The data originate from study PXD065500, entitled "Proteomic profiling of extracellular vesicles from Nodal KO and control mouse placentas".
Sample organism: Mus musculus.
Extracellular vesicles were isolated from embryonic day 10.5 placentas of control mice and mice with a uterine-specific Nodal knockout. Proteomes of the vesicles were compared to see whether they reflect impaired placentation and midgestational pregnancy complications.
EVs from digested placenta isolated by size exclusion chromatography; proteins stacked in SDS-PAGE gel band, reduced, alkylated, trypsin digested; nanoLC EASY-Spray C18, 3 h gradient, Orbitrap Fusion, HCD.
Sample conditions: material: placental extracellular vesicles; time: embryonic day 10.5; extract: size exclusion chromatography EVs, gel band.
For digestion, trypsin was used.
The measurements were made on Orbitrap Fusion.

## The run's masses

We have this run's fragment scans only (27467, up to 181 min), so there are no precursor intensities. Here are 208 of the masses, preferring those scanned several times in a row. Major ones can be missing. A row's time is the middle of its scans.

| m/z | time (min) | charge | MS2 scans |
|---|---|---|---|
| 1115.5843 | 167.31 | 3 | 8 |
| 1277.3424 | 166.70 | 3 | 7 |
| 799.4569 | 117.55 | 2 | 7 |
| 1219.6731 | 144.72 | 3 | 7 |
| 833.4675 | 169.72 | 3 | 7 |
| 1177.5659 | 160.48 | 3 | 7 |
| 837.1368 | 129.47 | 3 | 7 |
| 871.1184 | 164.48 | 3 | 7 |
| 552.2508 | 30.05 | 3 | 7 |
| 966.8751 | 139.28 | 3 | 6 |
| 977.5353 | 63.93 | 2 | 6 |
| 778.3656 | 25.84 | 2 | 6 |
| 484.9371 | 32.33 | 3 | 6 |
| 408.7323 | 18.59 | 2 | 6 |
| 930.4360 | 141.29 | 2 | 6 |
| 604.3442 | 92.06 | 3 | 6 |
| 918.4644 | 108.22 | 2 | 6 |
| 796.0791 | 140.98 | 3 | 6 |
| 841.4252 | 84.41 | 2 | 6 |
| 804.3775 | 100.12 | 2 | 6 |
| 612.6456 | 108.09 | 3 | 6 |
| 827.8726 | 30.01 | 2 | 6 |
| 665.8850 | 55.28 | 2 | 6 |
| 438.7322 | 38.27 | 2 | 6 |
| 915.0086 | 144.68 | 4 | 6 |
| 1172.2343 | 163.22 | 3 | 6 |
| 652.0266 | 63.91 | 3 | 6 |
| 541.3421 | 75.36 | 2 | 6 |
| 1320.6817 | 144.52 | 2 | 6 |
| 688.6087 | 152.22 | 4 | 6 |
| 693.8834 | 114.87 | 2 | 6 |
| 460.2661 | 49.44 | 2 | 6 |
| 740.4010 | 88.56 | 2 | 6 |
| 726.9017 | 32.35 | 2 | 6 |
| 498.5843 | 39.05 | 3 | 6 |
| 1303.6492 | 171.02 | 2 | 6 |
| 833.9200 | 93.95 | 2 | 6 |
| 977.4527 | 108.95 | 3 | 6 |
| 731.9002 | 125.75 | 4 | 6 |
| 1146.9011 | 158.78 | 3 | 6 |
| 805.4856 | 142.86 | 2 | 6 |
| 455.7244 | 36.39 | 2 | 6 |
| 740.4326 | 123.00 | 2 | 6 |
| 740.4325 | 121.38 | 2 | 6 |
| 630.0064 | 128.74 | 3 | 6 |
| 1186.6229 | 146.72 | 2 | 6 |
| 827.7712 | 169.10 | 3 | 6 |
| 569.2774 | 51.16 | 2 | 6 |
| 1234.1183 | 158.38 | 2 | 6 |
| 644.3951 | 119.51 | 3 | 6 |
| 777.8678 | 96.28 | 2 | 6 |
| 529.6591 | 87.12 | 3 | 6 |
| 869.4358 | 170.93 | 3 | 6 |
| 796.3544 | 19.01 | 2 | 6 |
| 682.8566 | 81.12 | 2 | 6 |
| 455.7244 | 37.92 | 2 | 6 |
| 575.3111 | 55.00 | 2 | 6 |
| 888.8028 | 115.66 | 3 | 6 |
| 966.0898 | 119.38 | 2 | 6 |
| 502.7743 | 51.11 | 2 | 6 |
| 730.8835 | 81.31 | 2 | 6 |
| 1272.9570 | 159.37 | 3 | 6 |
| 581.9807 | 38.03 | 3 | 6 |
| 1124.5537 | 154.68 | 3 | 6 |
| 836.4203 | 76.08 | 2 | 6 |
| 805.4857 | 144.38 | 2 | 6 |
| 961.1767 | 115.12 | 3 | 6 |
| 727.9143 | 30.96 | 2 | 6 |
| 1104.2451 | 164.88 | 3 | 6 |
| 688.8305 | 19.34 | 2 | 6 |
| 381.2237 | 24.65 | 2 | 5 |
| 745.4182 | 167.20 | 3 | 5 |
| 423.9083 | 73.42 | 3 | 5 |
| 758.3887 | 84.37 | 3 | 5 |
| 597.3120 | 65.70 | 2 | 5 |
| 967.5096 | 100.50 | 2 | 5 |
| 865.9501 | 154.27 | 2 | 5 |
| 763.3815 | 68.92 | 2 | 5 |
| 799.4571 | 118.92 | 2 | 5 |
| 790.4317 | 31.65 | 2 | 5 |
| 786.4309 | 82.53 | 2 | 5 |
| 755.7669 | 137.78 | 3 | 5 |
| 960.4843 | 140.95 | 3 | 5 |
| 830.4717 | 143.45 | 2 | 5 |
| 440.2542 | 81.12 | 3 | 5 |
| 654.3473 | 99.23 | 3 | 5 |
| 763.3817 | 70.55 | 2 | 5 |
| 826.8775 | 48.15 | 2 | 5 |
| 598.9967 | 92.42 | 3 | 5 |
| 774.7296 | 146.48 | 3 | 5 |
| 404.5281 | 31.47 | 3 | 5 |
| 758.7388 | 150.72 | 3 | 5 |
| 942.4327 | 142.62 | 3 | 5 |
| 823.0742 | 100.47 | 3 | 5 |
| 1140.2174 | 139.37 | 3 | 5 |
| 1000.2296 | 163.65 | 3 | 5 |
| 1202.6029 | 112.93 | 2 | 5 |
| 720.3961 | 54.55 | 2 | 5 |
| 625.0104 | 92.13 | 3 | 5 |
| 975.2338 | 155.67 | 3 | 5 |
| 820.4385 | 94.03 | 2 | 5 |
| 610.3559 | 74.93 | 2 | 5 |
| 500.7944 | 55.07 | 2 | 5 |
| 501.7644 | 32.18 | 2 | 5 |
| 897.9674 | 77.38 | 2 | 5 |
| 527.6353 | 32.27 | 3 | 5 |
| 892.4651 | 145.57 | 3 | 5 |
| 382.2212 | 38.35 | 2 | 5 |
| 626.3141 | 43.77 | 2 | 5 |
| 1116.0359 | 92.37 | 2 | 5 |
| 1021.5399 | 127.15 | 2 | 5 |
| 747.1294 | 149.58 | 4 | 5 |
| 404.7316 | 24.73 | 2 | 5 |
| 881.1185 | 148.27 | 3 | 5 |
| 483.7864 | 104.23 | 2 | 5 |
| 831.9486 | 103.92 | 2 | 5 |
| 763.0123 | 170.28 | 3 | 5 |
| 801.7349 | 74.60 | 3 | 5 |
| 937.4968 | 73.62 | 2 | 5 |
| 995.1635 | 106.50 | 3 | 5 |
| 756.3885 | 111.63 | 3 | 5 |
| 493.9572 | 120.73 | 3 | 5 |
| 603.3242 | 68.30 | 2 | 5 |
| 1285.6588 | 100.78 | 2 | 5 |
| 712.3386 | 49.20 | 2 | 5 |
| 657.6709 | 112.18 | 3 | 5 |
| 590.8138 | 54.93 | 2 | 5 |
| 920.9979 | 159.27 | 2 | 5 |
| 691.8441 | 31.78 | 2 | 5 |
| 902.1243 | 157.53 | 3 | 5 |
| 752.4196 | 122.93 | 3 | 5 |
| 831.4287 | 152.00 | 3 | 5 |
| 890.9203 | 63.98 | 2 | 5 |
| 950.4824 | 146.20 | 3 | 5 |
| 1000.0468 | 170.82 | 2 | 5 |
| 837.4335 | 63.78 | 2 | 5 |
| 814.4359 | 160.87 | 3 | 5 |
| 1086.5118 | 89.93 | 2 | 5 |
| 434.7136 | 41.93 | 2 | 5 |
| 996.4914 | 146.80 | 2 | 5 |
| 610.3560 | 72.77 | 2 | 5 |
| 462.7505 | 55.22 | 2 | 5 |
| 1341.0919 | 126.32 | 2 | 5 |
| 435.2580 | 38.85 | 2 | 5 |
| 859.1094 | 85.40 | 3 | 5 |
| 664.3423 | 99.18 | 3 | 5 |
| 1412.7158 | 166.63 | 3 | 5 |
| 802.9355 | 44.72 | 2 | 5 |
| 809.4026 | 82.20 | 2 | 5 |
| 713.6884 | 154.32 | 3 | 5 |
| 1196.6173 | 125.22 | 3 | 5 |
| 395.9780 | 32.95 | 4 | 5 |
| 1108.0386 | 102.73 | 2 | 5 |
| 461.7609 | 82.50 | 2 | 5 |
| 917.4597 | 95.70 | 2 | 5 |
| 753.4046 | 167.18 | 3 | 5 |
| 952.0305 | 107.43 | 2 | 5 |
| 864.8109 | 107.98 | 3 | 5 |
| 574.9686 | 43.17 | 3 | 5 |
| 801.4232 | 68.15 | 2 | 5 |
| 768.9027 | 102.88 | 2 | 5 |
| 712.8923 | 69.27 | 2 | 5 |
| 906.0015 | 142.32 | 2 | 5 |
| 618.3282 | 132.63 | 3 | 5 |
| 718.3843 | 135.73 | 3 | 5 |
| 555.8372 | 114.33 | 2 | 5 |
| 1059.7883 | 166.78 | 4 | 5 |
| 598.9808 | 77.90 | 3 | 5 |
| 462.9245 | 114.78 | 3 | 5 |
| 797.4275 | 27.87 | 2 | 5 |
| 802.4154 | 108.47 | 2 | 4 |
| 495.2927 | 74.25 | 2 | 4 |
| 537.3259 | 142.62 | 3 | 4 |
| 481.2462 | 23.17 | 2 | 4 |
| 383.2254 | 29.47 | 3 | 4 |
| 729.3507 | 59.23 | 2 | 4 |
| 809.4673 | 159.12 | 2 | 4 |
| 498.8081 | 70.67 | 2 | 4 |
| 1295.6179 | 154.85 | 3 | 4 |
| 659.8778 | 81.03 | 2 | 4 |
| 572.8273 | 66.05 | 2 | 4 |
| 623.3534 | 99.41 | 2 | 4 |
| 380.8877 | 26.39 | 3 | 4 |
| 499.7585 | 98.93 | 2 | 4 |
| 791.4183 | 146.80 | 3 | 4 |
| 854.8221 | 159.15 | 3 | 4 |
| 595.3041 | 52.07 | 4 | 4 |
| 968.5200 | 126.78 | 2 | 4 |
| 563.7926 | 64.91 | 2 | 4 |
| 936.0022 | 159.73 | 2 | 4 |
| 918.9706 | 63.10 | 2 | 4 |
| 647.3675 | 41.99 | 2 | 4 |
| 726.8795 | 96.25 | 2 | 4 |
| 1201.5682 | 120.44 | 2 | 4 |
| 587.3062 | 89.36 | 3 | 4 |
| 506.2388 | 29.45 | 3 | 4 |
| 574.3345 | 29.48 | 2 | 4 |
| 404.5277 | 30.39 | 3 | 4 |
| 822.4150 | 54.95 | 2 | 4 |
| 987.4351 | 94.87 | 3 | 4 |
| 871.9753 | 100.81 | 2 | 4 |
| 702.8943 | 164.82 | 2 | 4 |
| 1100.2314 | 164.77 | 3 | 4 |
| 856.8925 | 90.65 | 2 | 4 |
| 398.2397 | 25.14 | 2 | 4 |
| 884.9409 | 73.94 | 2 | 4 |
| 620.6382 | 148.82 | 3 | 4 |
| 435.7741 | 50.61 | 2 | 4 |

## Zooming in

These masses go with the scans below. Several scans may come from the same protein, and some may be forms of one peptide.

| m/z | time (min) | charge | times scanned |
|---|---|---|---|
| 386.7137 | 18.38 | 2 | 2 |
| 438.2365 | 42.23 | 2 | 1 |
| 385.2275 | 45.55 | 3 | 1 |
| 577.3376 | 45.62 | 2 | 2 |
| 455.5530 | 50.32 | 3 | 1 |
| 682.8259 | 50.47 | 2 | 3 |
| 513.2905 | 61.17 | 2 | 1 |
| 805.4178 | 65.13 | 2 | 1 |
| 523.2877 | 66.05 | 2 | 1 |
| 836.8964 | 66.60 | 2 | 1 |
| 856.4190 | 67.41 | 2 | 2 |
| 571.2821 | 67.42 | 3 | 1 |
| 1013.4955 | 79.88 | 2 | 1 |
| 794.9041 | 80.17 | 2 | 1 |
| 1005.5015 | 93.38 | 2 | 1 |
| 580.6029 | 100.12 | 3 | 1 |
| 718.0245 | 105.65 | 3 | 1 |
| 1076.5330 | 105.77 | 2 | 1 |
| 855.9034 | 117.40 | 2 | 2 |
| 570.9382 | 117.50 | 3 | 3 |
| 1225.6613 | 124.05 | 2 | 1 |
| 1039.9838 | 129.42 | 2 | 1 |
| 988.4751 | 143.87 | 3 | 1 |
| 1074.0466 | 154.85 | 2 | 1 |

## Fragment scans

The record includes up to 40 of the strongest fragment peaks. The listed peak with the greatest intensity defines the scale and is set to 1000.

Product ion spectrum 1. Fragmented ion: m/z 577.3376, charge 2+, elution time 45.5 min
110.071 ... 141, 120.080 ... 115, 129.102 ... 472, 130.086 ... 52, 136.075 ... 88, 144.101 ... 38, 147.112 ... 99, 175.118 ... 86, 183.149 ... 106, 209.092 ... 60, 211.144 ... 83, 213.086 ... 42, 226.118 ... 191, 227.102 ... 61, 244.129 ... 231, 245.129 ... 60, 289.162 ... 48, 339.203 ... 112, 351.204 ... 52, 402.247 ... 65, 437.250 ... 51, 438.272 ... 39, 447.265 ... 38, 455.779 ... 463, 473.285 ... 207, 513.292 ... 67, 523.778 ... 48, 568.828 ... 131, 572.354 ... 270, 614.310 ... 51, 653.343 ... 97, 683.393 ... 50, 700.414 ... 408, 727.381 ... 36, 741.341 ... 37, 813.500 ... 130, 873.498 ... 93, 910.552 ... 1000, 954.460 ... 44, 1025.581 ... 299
Peak identities: y1 +R at 175.12, y2 +N at 289.16, y3 +L at 402.25, y4 +A at 473.29, y5 +V at 572.35, y6 +Q at 700.41, y7 +L at 813.50, y8 +P at 910.55, y8++ at 455.78, y9 +D at 1025.58, y9++ at 513.29, b2 +KD at 244.13, y6-NH3 at 683.39, y8-NH3++ at 447.27, b2-H2O at 226.12, b2-NH3 at 227.10, parent-NH3++ at 568.83, internal PL-CO at 183.15, internal PL at 211.14, internal DP at 213.09, internal PLQ at 339.20, internal PLQV at 438.27, b2 iso1 at 245.13
Match: KDPLQVALNR (confident)

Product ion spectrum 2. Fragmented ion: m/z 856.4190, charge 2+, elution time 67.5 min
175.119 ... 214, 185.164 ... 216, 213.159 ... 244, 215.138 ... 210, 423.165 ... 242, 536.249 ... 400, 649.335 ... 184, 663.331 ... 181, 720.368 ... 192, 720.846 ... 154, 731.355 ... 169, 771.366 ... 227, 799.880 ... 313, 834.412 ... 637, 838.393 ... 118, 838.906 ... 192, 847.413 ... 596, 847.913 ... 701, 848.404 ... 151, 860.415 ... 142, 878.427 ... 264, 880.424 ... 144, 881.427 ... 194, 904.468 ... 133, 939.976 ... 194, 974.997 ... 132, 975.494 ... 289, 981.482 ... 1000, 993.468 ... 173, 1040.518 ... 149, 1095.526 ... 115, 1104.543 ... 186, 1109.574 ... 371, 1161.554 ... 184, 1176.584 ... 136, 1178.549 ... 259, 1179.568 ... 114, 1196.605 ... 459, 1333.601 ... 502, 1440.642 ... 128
Peak identities: y1 +R at 175.12, y3 +C[+58.0055]S at 423.17, y4 +L at 536.25, y5 +I at 649.34, y6 +A at 720.37, y7 +N at 834.41, y8 +F at 981.48, y9 +K at 1109.57, y10 +S at 1196.61, y11++ +E at 663.33, y12++ +D at 720.85, y13++ +T at 771.37, y14++ +G at 799.88, b7 at 731.36, b8 +F at 878.43, b11 +NAI at 1176.58, y10-NH3 at 1179.57, b8-H2O at 860.42, parent-H2O++ at 847.41, parent-NH3++ at 847.91, parent-NH3++ iso1 at 848.40
Match: LGTDESKFNAILC[+58.0055]SR (probable)

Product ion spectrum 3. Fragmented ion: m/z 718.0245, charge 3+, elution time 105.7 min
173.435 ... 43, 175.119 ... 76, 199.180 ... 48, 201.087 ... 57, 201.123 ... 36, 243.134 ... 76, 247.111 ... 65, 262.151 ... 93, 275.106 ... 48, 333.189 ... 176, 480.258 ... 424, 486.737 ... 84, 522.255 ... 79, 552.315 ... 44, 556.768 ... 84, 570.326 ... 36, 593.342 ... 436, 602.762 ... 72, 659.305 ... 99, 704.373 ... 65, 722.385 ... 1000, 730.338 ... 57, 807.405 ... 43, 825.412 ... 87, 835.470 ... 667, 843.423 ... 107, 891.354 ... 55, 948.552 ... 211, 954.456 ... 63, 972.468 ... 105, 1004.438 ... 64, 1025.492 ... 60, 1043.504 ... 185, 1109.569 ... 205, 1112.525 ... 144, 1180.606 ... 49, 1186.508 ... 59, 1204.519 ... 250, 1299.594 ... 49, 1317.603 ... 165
Peak identities: y1 +R at 175.12, y2 +S at 262.15, y3 +A at 333.19, y4 +F at 480.26, y5 +I at 593.34, y6 +E at 722.39, y7 +I at 835.47, y8 +L at 948.55, y9 +C[+58.0055] at 1109.57, y10 +A at 1180.61, b2 +EA at 201.09, b6 at 570.33, b9 +GTD at 843.42, b10 +E at 972.47, b10++ at 486.74, b11 +A at 1043.50, b11++ at 522.26, b12 +C[+58.0055] at 1204.52, b12++ at 602.76, b13 +L at 1317.60, b13++ at 659.31, y6-H2O at 704.37, b6-H2O at 552.32, b9-H2O at 825.41, b10-H2O at 954.46, b11-H2O at 1025.49, b12-H2O at 1186.51, b13-H2O at 1299.59, internal IE at 243.13, internal C[+58.0055]L-CO at 247.11, internal C[+58.0055]L at 275.11
Match: EAIKGAGTDEAC[+58.0055]LIEIFASR (probable)

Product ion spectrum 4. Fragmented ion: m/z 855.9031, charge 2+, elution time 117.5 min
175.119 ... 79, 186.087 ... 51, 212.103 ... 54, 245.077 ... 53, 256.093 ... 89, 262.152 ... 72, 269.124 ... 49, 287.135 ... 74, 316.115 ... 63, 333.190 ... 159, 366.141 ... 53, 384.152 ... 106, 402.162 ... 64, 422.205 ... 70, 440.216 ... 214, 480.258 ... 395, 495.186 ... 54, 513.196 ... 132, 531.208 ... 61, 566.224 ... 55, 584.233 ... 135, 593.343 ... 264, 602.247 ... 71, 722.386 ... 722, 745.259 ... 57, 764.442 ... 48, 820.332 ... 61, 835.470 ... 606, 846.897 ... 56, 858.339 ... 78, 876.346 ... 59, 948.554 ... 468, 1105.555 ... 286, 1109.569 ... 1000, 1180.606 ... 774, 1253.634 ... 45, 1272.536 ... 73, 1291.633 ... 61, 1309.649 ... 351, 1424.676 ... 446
Against scan 3, this peptide measures about 441.26 Da lighter. Shared peaks include scan 3's y3, y4, y5, y6, y7, y8, y9 and y10. Moved by the same mass: that scan's b9 to 402.16 (b5 here), b10 to 531.21 (b6 here), b11 to 602.25 (b7 here), b13 to 876.35 (b9 here).
Peak identities: y1 +R at 175.12, y2 +S at 262.15, y3 +A at 333.19, y4 +F at 480.26, y5 +I at 593.34, y6 +E at 722.39, y7 +I at 835.47, y8 +L at 948.55, y9 +C[+58.0055] at 1109.57, y10 +A at 1180.61, y11 +E at 1309.65, y12 +D at 1424.68, b3 +GAG at 186.09, b4 +T at 287.14, b5 +D at 402.16, b6 +E at 531.21, b7 +A at 602.25, b9 +C[+58.0055]L at 876.35, y11-H2O at 1291.63, b4-H2O at 269.12, b5-H2O at 384.15, b6-H2O at 513.20, b7-H2O at 584.23, b9-H2O at 858.34, parent-H2O++ at 846.90, internal DE at 245.08, internal DEA at 316.12
Match: GAGTDEAC[+58.0055]LIEIFASR (probable)

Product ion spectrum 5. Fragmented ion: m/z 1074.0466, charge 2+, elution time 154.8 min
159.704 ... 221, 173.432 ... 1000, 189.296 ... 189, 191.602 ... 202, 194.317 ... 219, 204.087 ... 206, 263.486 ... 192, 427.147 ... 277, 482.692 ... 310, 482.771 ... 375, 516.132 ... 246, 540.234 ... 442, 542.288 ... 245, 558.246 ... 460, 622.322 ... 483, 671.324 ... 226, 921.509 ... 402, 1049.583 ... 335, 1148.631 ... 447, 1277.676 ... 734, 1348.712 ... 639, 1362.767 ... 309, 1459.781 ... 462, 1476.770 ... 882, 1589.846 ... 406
Peak identities: y5 at 622.32, y8 +SLV at 921.51, y10 +VQ at 1148.63, y11 +E at 1277.68, y12 +A at 1348.71, y13 +Q at 1476.77, y14 +I at 1589.85, b5 at 558.25, b6 +I at 671.32, b4-H2O at 427.15, b5-H2O at 540.23
Match: EGEELIQAEVQSLVEAFQK (probable)

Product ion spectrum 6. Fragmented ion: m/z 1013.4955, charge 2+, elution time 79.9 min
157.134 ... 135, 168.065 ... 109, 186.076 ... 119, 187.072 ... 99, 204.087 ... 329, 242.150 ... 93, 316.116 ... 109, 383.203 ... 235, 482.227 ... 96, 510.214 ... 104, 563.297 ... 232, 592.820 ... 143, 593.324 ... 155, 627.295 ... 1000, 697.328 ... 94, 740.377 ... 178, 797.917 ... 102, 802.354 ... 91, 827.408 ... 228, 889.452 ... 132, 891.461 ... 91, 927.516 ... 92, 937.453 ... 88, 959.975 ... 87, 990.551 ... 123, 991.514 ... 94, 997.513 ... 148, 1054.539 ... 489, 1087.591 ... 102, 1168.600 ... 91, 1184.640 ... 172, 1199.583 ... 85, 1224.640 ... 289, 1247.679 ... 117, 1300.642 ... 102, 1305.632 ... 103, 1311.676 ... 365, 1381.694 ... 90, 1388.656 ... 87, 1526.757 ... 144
Peak identities: y3 +HQV at 383.20, y5 +PM(ox) at 627.30, y6 +L at 740.38, y7 +S at 827.41, y9 +GL at 997.51, y10 +G at 1054.54, y12 +GL at 1224.64, y13 +S at 1311.68, y15 +SQ at 1526.76, b3 +ALG at 242.15, b8 at 802.35, b13 at 1199.58, y5-CH4SO at 563.30, y13-CH4SO at 1247.68, b5-H2O at 482.23, b15-H2O at 1381.69, a2 at 157.13, internal GE at 187.07, internal GEE at 316.12, internal PM(ox)HQ at 510.21
Match: ALGEESQSGLGGLSLPM(ox)HQV (confident)

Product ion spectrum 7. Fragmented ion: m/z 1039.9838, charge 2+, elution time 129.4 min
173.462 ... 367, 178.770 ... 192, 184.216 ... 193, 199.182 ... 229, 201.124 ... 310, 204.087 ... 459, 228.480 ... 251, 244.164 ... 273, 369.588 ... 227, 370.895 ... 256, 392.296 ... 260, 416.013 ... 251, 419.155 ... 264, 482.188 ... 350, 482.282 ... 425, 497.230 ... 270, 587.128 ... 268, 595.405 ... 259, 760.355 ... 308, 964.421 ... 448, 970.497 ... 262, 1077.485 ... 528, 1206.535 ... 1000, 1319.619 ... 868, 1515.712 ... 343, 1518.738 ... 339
Peak identities: y8 at 964.42, y9 +L at 1077.49, y10 +E at 1206.54, y11 +I at 1319.62, b2 +SL at 201.12, b7 at 760.36
Match: SLC[+58.0055]VDALIELSDENADWK (probable)

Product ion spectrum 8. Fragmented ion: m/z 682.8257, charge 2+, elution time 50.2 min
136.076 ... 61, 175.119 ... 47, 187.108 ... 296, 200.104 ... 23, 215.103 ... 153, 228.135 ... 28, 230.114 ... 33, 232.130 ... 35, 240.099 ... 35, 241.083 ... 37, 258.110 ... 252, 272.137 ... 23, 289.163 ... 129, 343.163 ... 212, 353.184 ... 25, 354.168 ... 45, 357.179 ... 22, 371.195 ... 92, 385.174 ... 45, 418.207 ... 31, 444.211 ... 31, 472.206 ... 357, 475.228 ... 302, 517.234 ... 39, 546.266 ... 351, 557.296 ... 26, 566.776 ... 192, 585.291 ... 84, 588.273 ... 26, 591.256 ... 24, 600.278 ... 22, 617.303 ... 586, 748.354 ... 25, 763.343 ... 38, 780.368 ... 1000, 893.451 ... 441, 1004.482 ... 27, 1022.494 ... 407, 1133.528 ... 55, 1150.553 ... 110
Peak identities: y1 +R at 175.12, y2 +N at 289.16, y3 +E at 418.21, y4 +G at 475.23, y5 +A at 546.27, y6 +A at 617.30, y7 +Y at 780.37, y8 +L at 893.45, y9 +E at 1022.49, y10 +Q at 1150.55, b2 +DV at 215.10, b3 +Q at 343.16, b4 +E at 472.21, b5 +L at 585.29, b6 +Y at 748.35, y2-NH3 at 272.14, y6-NH3 at 600.28, y7-NH3 at 763.34, y9-H2O at 1004.48, y10-NH3 at 1133.53, y10-H2O++ at 566.78, a2 at 187.11, a4 at 444.21, a5 at 557.30, internal AAG at 200.10, internal VQ at 228.14, internal QE-CO at 230.11, internal QE-H2O at 240.10, internal QE at 258.11, internal QEL-H2O at 353.18, internal VQE at 357.18, internal QEL at 371.20, immonium Y at 136.08
Match: DVQELYAAGENR (confident)

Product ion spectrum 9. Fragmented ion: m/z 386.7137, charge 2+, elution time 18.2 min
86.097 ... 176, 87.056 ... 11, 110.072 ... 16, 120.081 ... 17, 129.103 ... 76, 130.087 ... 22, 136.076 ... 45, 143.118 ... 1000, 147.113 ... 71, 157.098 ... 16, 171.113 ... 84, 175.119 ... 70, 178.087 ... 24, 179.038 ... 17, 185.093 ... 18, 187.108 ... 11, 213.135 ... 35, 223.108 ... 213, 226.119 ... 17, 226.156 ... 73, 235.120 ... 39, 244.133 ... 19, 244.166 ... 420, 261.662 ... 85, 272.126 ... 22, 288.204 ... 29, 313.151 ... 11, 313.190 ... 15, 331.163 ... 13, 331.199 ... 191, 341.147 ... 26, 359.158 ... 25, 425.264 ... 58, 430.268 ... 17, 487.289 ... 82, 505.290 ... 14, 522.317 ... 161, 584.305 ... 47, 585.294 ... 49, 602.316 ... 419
Peak identities: y1 +K at 147.11, y2 +P at 244.17, y1-H2O at 129.10, y1-NH3 at 130.09, y2-H2O at 226.16
Match: SSKPEPK (probable); alternatively PKTDSPK (unlikely)

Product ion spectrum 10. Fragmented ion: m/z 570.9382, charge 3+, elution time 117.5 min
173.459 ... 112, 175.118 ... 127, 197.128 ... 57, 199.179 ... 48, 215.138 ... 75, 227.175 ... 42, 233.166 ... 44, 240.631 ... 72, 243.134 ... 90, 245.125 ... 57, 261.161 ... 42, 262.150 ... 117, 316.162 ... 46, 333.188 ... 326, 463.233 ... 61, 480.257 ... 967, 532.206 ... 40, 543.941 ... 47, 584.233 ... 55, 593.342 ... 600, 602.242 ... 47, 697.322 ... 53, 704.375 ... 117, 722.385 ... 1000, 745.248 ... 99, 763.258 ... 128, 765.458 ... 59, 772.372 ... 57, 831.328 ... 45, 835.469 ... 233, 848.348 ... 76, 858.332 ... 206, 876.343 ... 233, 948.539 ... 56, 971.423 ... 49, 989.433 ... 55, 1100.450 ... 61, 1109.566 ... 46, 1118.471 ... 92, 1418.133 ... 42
Same neutral mass as scan 4, at another charge and at about the same time. The peaks in common include scan 4's y1, y2, y3, y4, y5, y6, y7 and y9.
Peak identities: y1 +R at 175.12, y2 +S at 262.15, y3 +A at 333.19, y4 +F at 480.26, y4++ at 240.63, y5 +I at 593.34, y6 +E at 722.39, y7 +I at 835.47, y9 +C[+58.0055]L at 1109.57, b7 at 602.24, b8 +C[+58.0055] at 763.26, b9 +L at 876.34, b10 +I at 989.43, b11 +E at 1118.47, y2-NH3 at 245.13, y3-NH3 at 316.16, y4-NH3 at 463.23, y6-H2O at 704.38, b7-H2O at 584.23, b8-H2O at 745.25, b9-H2O at 858.33, b10-H2O at 971.42, b11-H2O at 1100.45, a9 at 848.35, internal LI-CO at 199.18, internal IE-CO at 215.14, internal LI at 227.18, internal IF-CO at 233.17, internal IE at 243.13, internal IF at 261.16
Match: GAGTDEAC[+58.0055]LIEIFASR (probable)

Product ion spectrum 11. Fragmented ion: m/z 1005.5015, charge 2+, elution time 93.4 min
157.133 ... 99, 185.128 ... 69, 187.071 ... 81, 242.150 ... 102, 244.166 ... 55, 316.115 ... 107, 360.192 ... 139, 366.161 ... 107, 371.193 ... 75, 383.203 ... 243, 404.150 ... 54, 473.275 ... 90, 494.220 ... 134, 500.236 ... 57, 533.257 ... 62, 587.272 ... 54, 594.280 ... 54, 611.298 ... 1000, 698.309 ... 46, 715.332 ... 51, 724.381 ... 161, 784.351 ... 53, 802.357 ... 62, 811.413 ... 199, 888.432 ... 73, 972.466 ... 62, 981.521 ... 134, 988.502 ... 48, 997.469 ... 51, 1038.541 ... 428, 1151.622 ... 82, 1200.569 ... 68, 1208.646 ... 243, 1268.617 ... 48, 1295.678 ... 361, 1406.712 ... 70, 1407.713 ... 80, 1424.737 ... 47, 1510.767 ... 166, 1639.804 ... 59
Compared with scan 6, the neutral mass is about 15.99 Da lighter. The peaks in common include that scan's b3, b8 and y3. Shifted by that mass: that scan's y5 to 611.30, y6 to 724.38, y7 to 811.41, y9 to 981.52, y10 to 1038.54.
Peak identities: y3 +HQV at 383.20, y5 +PM at 611.30, y6 +L at 724.38, y7 +S at 811.41, y9 +GL at 981.52, y10 +G at 1038.54, y11 +L at 1151.62, y12 +G at 1208.65, y13 +S at 1295.68, y15 +SQ at 1510.77, y16 +E at 1639.80, b2 +AL at 185.13, b3 +G at 242.15, b4 +E at 371.19, b5 +E at 500.24, b6 +S at 587.27, b7 +Q at 715.33, b8 +S at 802.36, b10 +GL at 972.47, y14-NH3 at 1406.71, b8-H2O at 784.35, b14-H2O at 1268.62, a2 at 157.13, internal GE at 187.07, internal GEE at 316.12, internal PMH at 366.16, internal PMHQ at 494.22, y14-NH3 iso1 at 1407.71
Match: ALGEESQSGLGGLSLPMHQV (confident)

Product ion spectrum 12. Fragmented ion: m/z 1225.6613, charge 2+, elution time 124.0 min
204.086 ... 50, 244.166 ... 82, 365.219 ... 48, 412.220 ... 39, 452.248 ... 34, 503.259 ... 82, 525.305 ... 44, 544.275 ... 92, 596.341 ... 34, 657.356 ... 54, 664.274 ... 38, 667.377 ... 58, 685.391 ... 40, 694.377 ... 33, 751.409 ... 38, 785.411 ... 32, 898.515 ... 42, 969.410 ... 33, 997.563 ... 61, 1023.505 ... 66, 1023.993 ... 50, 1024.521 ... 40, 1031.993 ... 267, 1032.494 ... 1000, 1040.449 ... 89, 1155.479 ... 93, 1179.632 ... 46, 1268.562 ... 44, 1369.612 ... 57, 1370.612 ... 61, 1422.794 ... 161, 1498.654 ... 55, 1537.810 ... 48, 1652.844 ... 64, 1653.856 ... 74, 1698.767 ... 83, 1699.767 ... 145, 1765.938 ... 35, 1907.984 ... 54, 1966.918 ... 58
Peak identities: y2 +PK at 244.17, y5 +GQD at 544.28, y6 +L at 657.36, y7 +Q at 785.41, y8 +L at 898.52, y9 +V at 997.56, y13 at 1422.79, y14 +D at 1537.81, y15 +D at 1652.84, y16 +L at 1765.94, y18 +AA at 1907.98, b8 at 685.39, b5-H2O at 412.22, b6-H2O at 525.31, b7-H2O at 596.34, b8-H2O at 667.38, y15 iso1 at 1653.86
Match: GAITSIAALDDPQSIVLQLGQDPK (probable)

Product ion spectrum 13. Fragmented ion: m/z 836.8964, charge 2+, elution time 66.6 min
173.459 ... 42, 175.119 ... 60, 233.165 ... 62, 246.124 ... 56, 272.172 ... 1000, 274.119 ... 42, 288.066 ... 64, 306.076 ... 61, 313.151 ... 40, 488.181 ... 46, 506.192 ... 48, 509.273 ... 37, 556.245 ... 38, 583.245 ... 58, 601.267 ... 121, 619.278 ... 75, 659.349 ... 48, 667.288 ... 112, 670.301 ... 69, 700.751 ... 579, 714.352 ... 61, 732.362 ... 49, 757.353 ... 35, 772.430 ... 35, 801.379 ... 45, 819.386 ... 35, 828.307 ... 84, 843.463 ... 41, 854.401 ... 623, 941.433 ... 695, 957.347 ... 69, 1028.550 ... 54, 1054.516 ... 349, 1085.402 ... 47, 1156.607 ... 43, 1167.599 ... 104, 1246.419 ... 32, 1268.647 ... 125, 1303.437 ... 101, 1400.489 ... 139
Peak identities: y1 +R at 175.12, y2 +P at 272.17, y7 at 757.35, y8 +P at 854.40, y9 +S at 941.43, y10 +L at 1054.52, y11 +L at 1167.60, y12 +T at 1268.65, b3 +GSC[+58.0055] at 306.08, b5 +VT at 506.19, b6 +L at 619.28, b7 +L at 732.36, b8 +S at 819.39, b3-H2O at 288.07, b5-H2O at 488.18, b6-H2O at 601.27, b7-H2O at 714.35, b8-H2O at 801.38
Match: GSC[+58.0055]VTLLSPSPEGDPR (probable)

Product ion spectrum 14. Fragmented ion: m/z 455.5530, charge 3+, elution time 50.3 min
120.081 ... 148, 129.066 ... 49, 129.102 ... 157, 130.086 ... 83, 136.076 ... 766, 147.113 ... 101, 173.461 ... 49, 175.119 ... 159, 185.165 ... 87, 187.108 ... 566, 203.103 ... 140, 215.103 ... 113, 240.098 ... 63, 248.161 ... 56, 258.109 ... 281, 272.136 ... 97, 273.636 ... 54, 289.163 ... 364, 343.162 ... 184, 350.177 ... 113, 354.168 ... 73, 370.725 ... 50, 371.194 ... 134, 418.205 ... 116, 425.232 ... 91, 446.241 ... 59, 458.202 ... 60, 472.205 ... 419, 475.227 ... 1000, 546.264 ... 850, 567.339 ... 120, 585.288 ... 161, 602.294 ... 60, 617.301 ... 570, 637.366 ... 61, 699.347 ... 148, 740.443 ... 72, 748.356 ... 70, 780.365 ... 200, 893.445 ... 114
The same neutral mass as scan 8, in a different charge state and at about the same time. The peaks in common include scan 8's y1, y2, y3, y4, y5, y6, y7 and y8.
Peak identities: y1 +R at 175.12, y2 +N at 289.16, y3 +E at 418.21, y4 +G at 475.23, y5 +A at 546.26, y5++ at 273.64, y6 +A at 617.30, y7 +Y at 780.37, y8 +L at 893.45, b2 +DV at 215.10, b3 +Q at 343.16, b4 +E at 472.21, b5 +L at 585.29, b6 +Y at 748.36, y2-NH3 at 272.14, y4-NH3 at 458.20, a2 at 187.11, internal AG at 129.07, internal QE-H2O at 240.10, internal QE at 258.11, internal QEL at 371.19, immonium Y at 136.08
Match: DVQELYAAGENR (confident)

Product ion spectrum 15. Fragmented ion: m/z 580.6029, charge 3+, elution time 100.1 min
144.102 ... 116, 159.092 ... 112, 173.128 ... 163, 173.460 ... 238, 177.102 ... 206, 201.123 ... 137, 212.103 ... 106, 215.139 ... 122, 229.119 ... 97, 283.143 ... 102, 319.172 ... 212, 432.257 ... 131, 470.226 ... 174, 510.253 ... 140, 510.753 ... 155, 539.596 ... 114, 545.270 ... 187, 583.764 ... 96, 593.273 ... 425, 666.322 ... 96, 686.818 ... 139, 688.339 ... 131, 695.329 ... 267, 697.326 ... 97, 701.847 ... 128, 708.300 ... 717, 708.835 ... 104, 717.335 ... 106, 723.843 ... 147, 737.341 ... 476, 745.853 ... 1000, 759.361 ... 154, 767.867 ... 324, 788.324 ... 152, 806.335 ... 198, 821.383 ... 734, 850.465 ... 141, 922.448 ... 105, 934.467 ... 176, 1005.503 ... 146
Peak identities: y3 +GSR at 319.17, y4 +L at 432.26, y5 +C[+58.0055] at 593.27, y6 +D at 708.30, y7 +I at 821.38, y8 +I at 934.47, y9 +A at 1005.50, b8 at 806.34, b8-H2O at 788.32, a2 at 177.10
Match: GFGTDEQAIIDC[+58.0055]LGSR (probable)

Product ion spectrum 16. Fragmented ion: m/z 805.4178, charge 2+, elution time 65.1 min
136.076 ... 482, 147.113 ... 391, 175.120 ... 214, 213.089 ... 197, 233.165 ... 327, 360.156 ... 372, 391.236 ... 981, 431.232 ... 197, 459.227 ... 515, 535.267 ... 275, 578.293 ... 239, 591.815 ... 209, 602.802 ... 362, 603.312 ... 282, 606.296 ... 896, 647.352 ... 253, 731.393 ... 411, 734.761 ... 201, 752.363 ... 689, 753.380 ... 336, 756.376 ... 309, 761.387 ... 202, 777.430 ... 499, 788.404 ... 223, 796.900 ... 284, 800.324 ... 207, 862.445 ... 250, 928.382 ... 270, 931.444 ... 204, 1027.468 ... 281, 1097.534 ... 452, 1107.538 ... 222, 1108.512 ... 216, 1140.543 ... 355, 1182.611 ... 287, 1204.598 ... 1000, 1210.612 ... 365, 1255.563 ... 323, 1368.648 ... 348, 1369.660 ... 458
Peak identities: y1 +K at 147.11, y6 at 800.32, y7 +Q at 928.38, y9 +LV at 1140.54, y10 +D at 1255.56, y11 +L at 1368.65, parent-NH3++ at 796.90, immonium Y at 136.08, y11 iso1 at 1369.66
Match: KLLDLVQQSC[+58.0055]NYK (probable)

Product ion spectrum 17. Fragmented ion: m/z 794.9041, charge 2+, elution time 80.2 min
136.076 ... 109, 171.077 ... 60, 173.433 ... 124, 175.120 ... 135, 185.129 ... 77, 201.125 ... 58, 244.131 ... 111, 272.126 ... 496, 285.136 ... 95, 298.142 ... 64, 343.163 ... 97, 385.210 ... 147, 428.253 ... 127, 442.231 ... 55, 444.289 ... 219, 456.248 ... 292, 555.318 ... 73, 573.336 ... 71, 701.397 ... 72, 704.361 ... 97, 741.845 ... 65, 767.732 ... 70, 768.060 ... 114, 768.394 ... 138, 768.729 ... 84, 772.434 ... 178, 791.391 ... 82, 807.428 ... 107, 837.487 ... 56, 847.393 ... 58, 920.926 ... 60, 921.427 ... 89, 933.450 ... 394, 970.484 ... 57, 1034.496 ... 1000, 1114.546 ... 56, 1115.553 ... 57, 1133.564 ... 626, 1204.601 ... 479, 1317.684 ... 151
Peak identities: y1 +R at 175.12, y4 +GVI at 444.29, y5 +E at 573.34, y6 +Q at 701.40, y7 +A at 772.43, y8 +C[+58.0055] at 933.45, y9 +T at 1034.50, y10 +V at 1133.56, y11 +A at 1204.60, y12 +L at 1317.68, b3 +DGV at 272.13, b4 +L at 385.21, b5 +A at 456.25, b6 +V at 555.32, y10-H2O at 1115.55, a3 at 244.13, a5 at 428.25, internal LA at 185.13, internal VT at 201.13
Match: DGVLAVTC[+58.0055]AQEGVIR (probable)

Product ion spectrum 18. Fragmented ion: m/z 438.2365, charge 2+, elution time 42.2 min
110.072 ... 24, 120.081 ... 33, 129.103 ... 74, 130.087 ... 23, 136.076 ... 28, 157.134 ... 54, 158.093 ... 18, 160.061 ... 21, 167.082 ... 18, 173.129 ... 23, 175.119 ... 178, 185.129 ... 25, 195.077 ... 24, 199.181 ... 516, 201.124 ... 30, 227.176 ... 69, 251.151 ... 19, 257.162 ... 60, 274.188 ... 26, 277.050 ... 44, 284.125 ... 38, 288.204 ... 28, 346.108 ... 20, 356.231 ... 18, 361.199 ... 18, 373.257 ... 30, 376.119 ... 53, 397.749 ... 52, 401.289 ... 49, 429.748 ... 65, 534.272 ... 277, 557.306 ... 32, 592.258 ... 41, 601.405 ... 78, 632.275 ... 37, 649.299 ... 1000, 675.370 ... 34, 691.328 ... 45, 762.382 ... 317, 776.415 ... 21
Peak identities: y1 +R at 175.12, y2 +V at 274.19, y3 +V at 373.26, y4 +C[+58.0055] at 534.27, y5 +D at 649.30, y6 +I at 762.38, b2 +II at 227.18, y1-NH3 at 158.09, y2-NH3 at 257.16, y3-NH3 at 356.23, y5-NH3 at 632.28, a2 at 199.18, internal DC[+58.0055] at 277.05, internal DC[+58.0055]V at 376.12
Match: IIDC[+58.0055]VVR (probable)

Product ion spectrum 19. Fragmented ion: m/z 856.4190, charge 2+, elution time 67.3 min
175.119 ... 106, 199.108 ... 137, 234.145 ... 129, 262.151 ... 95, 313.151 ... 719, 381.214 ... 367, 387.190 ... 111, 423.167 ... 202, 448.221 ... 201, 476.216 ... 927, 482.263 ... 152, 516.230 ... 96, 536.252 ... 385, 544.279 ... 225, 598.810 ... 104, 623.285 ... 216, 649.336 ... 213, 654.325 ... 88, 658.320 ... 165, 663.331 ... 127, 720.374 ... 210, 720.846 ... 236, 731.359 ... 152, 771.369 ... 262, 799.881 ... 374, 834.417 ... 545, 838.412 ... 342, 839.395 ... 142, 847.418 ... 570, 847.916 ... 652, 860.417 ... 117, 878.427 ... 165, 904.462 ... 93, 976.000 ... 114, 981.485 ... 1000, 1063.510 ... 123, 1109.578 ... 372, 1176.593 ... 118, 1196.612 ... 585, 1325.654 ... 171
The same precursor as scan 2 and at about the same time. Shared peaks include that scan's y7, y8, y9, y10, y11++, y12++, y13++ and y14++.
Peak identities: y1 +R at 175.12, y2 +S at 262.15, y3 +C[+58.0055] at 423.17, y4 +L at 536.25, y5 +I at 649.34, y6 +A at 720.37, y7 +N at 834.42, y8 +F at 981.49, y9 +K at 1109.58, y10 +S at 1196.61, y10++ at 598.81, y11 +E at 1325.65, y11++ at 663.33, y12++ +D at 720.85, y13++ +T at 771.37, y14++ +G at 799.88, b4 at 387.19, b5 +E at 516.23, b7 +SK at 731.36, b8 +F at 878.43, b10 +NA at 1063.51, b11 +I at 1176.59, y11-H2O++ at 654.33, b8-H2O at 860.42, parent-H2O++ at 847.42, parent-NH3++ at 847.92
Match: LGTDESKFNAILC[+58.0055]SR (probable)

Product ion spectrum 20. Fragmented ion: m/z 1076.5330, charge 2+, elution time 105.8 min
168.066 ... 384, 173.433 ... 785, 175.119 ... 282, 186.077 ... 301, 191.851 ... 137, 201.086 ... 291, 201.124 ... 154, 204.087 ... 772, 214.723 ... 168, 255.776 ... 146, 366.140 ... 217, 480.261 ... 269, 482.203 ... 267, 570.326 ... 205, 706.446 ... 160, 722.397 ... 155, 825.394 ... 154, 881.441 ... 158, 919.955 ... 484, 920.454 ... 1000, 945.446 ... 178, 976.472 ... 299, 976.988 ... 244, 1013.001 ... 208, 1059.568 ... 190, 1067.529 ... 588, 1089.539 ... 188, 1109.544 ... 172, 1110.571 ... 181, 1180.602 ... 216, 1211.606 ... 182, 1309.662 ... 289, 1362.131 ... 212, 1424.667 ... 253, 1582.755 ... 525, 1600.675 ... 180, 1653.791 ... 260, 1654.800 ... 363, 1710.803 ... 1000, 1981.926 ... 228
Same neutral mass as scan 3, at another charge and at about the same time. Shared peaks include that scan's b2, b6, y1, y4, y6 and y10.
Peak identities: y1 +R at 175.12, y4 +FAS at 480.26, y6 +EI at 722.40, y9 +C[+58.0055]LI at 1109.54, y10 +A at 1180.60, y11 +E at 1309.66, y12 +D at 1424.67, y14 +GT at 1582.76, y15 +A at 1653.79, y16 +G at 1710.80, y17++ +K at 919.96, y18++ +I at 976.47, b2 +EA at 201.09, b6 at 570.33, b9-H2O at 825.39, b16-H2O at 1654.80, parent-H2O++ at 1067.53, y17++ iso1 at 920.45, y18++ iso1 at 976.99
Match: EAIKGAGTDEAC[+58.0055]LIEIFASR (probable)

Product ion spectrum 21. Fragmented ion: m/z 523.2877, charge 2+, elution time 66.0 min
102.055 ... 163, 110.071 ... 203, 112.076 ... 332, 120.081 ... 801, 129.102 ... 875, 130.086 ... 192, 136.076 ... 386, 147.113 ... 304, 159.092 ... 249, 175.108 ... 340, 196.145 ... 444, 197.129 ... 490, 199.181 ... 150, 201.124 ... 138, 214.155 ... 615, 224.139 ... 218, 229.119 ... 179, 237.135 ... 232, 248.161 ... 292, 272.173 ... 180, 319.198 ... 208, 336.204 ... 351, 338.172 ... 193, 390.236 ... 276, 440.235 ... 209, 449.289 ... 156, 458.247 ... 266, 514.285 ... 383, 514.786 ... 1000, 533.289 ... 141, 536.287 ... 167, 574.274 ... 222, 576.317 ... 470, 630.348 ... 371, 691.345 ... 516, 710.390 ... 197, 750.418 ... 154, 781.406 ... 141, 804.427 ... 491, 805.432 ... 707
Peak identities: y1 +K at 147.11, y2 +T at 248.16, y3 +A at 319.20, y4 +A at 390.24, y5 +W at 576.32, y6 +D at 691.35, y7 +L at 804.43, y1-H2O at 129.10, y1-NH3 at 130.09, b2-H2O at 224.14, a2 at 214.16, parent-H2O++ at 514.29, immonium W at 159.09
Match: QILDWAATK (confident)

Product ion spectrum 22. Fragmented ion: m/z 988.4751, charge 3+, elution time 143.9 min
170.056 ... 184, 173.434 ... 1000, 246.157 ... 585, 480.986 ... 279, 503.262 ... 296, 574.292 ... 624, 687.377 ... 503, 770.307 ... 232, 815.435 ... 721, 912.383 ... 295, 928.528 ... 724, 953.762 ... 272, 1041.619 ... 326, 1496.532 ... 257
Peak identities: y2 +AR at 246.16, y5 +AAD at 503.26, y6 +A at 574.29, y7 +L at 687.38, y8 +Q at 815.44, y9 +I at 928.53, y10 +L at 1041.62, b15++ at 912.38
Match: SFC[+58.0055]ERFPEDGPELEEVLIQLAAADAR (probable)

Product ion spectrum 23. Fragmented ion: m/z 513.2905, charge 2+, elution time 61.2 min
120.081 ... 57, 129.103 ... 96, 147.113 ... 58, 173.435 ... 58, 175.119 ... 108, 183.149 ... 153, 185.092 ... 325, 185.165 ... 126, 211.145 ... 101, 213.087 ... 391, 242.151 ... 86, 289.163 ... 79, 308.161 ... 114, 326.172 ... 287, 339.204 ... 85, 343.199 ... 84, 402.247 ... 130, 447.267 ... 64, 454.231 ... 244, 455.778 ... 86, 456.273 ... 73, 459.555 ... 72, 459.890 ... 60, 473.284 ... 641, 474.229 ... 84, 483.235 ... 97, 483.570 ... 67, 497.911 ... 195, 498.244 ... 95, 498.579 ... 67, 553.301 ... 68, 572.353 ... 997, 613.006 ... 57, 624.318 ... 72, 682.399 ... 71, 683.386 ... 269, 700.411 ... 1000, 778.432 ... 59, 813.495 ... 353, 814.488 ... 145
Compared with scan 1, this peptide measures about 128.09 Da lighter. The peaks in common include scan 1's y1, y2, y3, y4, y5, y6, y7 and y8++.
Peak identities: y1 +R at 175.12, y2 +N at 289.16, y3 +L at 402.25, y4 +A at 473.28, y5 +V at 572.35, y6 +Q at 700.41, y7 +L at 813.50, y8++ +P at 455.78, b2 +DP at 213.09, b3 +L at 326.17, b4 +Q at 454.23, b5 +V at 553.30, y6-NH3 at 683.39, y8-NH3++ at 447.27, b3-H2O at 308.16, a2 at 185.09, internal PL-CO at 183.15, internal PL at 211.15, internal LQ at 242.15, internal PLQ at 339.20, y8++ iso1 at 456.27, y7 iso1 at 814.49
Match: DPLQVALNR (confident)

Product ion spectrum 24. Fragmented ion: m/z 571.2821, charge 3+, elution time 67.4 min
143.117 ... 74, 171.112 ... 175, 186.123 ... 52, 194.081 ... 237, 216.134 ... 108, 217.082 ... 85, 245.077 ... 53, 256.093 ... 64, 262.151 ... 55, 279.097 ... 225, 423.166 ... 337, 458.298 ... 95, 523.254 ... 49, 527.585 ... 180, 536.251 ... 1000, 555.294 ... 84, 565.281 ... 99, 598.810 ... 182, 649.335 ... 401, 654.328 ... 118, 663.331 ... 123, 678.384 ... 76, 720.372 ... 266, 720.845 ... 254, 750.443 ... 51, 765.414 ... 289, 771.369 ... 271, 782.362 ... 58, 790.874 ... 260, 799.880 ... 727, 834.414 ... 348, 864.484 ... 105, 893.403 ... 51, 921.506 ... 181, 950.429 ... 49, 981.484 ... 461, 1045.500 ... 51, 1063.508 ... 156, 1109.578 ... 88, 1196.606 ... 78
Same neutral mass as scan 2, in a different charge state and at about the same time. Recurring here: scan 2's y7, y8, y9, y10, y11++, y12++, y13++ and y14++.
Peak identities: y2 +SR at 262.15, y3 +C[+58.0055] at 423.17, y4 +L at 536.25, y5 +I at 649.34, y6 +A at 720.37, y7 +N at 834.41, y8 +F at 981.48, y9 +K at 1109.58, y9++ at 555.29, y10 +S at 1196.61, y10++ at 598.81, y11++ +E at 663.33, y12++ +D at 720.85, y13++ +T at 771.37, y14++ +G at 799.88, b2 +LG at 171.11, b10 at 1063.51, y11-H2O++ at 654.33, y14-H2O++ at 790.87, b10-H2O at 1045.50, b10-H2O++ at 523.25, a2 at 143.12, parent-H2O+++ at 565.28, internal SK at 216.13, internal TD at 217.08, internal DE at 245.08
Match: LGTDESKFNAILC[+58.0055]SR (probable)

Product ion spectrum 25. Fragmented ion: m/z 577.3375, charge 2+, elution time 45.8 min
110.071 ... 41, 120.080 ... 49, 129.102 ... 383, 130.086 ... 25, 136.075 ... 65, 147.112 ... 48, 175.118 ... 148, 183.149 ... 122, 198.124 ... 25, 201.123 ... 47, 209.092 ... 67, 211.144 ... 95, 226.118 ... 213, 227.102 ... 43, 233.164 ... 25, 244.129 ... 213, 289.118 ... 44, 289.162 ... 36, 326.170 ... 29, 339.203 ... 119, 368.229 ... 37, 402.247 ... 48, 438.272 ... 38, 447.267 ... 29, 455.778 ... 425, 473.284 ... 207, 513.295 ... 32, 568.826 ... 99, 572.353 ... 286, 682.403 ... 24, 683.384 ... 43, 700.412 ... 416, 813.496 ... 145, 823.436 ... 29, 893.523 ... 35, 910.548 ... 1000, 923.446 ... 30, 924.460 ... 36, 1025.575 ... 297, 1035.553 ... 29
Same precursor as scan 1 and at about the same time. Recurring here: that scan's y4, y5, y6, y7, y8, y8++, y9 and y9++.
Peak identities: y1 +R at 175.12, y2 +N at 289.16, y3 +L at 402.25, y4 +A at 473.28, y5 +V at 572.35, y6 +Q at 700.41, y7 +L at 813.50, y8 +P at 910.55, y8++ at 455.78, y9 +D at 1025.58, y9++ at 513.30, b2 +KD at 244.13, y6-NH3 at 683.38, y8-NH3 at 893.52, y8-NH3++ at 447.27, b2-H2O at 226.12, b2-NH3 at 227.10, parent-NH3++ at 568.83, internal PL-CO at 183.15, internal PL at 211.14, internal DPL at 326.17, internal PLQ at 339.20, internal PLQV at 438.27
Match: KDPLQVALNR (confident)

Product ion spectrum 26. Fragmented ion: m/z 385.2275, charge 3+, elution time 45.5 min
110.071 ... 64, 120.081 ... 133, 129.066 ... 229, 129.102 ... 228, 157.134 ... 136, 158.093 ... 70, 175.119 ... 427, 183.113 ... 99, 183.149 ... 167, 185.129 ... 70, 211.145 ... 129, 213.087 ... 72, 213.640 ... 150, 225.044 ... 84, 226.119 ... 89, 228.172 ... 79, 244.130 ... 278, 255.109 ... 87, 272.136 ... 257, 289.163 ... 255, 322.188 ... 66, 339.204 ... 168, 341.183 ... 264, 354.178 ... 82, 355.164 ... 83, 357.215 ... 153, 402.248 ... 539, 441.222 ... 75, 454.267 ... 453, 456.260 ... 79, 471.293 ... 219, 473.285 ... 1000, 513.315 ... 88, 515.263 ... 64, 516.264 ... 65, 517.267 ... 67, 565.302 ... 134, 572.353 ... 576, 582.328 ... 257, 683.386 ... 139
The same neutral mass as scan 1, at another charge and at about the same time. Recurring here: that scan's b2, y1, y2, y3, y4 and y5.
Peak identities: y1 +R at 175.12, y2 +N at 289.16, y3 +L at 402.25, y4 +A at 473.29, y5 +V at 572.35, b2 +KD at 244.13, b3 +P at 341.18, b4 +L at 454.27, b5 +Q at 582.33, y1-NH3 at 158.09, y2-NH3 at 272.14, y4-NH3 at 456.26, y6-NH3 at 683.39, b2-H2O at 226.12, b5-NH3 at 565.30, internal AL-CO at 157.13, internal PL-CO at 183.15, internal AL at 185.13, internal PL at 211.15, internal DP at 213.09, internal PLQ at 339.20
Match: KDPLQVALNR (confident)

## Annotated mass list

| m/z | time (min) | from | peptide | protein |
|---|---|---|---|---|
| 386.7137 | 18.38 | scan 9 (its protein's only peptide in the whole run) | SSKPEPK | Slc41a1 (rests on one peptide) |
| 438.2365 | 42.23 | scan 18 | IIDC[+58.0055]VVR | Slc25a4 (or a close relative) |
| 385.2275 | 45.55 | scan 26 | KDPLQVALNR | Mrgprg |
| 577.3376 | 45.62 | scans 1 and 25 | KDPLQVALNR | Mrgprg |
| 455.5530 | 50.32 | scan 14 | DVQELYAAGENR | Anxa11 |
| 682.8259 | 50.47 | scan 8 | DVQELYAAGENR | Anxa11 |
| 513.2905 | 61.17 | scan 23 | DPLQVALNR | Mrgprg |
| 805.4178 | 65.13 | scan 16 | KLLDLVQQSC[+58.0055]NYK | Snu13 |
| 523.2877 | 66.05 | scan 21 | QILDWAATK | Eng |
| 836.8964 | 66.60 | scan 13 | GSC[+58.0055]VTLLSPSPEGDPR | Eng |
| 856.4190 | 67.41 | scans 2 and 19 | LGTDESKFNAILC[+58.0055]SR | Anxa11 |
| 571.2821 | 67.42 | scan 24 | LGTDESKFNAILC[+58.0055]SR | Anxa11 |
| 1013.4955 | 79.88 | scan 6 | ALGEESQSGLGGLSLPM(ox)HQV | Mrgprg |
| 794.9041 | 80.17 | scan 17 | DGVLAVTC[+58.0055]AQEGVIR | Acot8 |
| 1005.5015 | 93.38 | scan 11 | ALGEESQSGLGGLSLPMHQV | Mrgprg |
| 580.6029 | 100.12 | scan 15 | GFGTDEQAIIDC[+58.0055]LGSR | Anxa11 |
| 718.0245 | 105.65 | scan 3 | EAIKGAGTDEAC[+58.0055]LIEIFASR | Anxa11 |
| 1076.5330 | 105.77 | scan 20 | EAIKGAGTDEAC[+58.0055]LIEIFASR | Anxa11 |
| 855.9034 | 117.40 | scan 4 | GAGTDEAC[+58.0055]LIEIFASR | Anxa11 |
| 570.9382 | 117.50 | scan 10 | GAGTDEAC[+58.0055]LIEIFASR | Anxa11 |
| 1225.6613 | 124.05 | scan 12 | GAITSIAALDDPQSIVLQLGQDPK | Eng |
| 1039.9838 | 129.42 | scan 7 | SLC[+58.0055]VDALIELSDENADWK | Fstl1 |
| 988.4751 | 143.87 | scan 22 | SFC[+58.0055]ERFPEDGPELEEVLIQLAAADAR | Dpp3 |
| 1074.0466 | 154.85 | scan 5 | EGEELIQAEVQSLVEAFQK | Cyp2s1 |

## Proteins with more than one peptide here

- Scans 1, 6, 11, 23, 25 and 26: 3 peptides of Mas-related G-protein coupled receptor member G (Mrgprg, Q91ZB5). These scans cover residues 260-289 of its 289 residues.
- Scans 2, 3, 4, 8, 10, 14, 15, 19, 20 and 24: 5 peptides of Annexin A11 (Anxa11, P97384). These scans cover residues 213-228, 281-300 and 358-384 of its 503 residues.
- Scans 12, 13 and 21: 3 peptides of Endoglin (Eng, Q63961). These scans cover residues 147-179 and 514-529 of its 653 residues.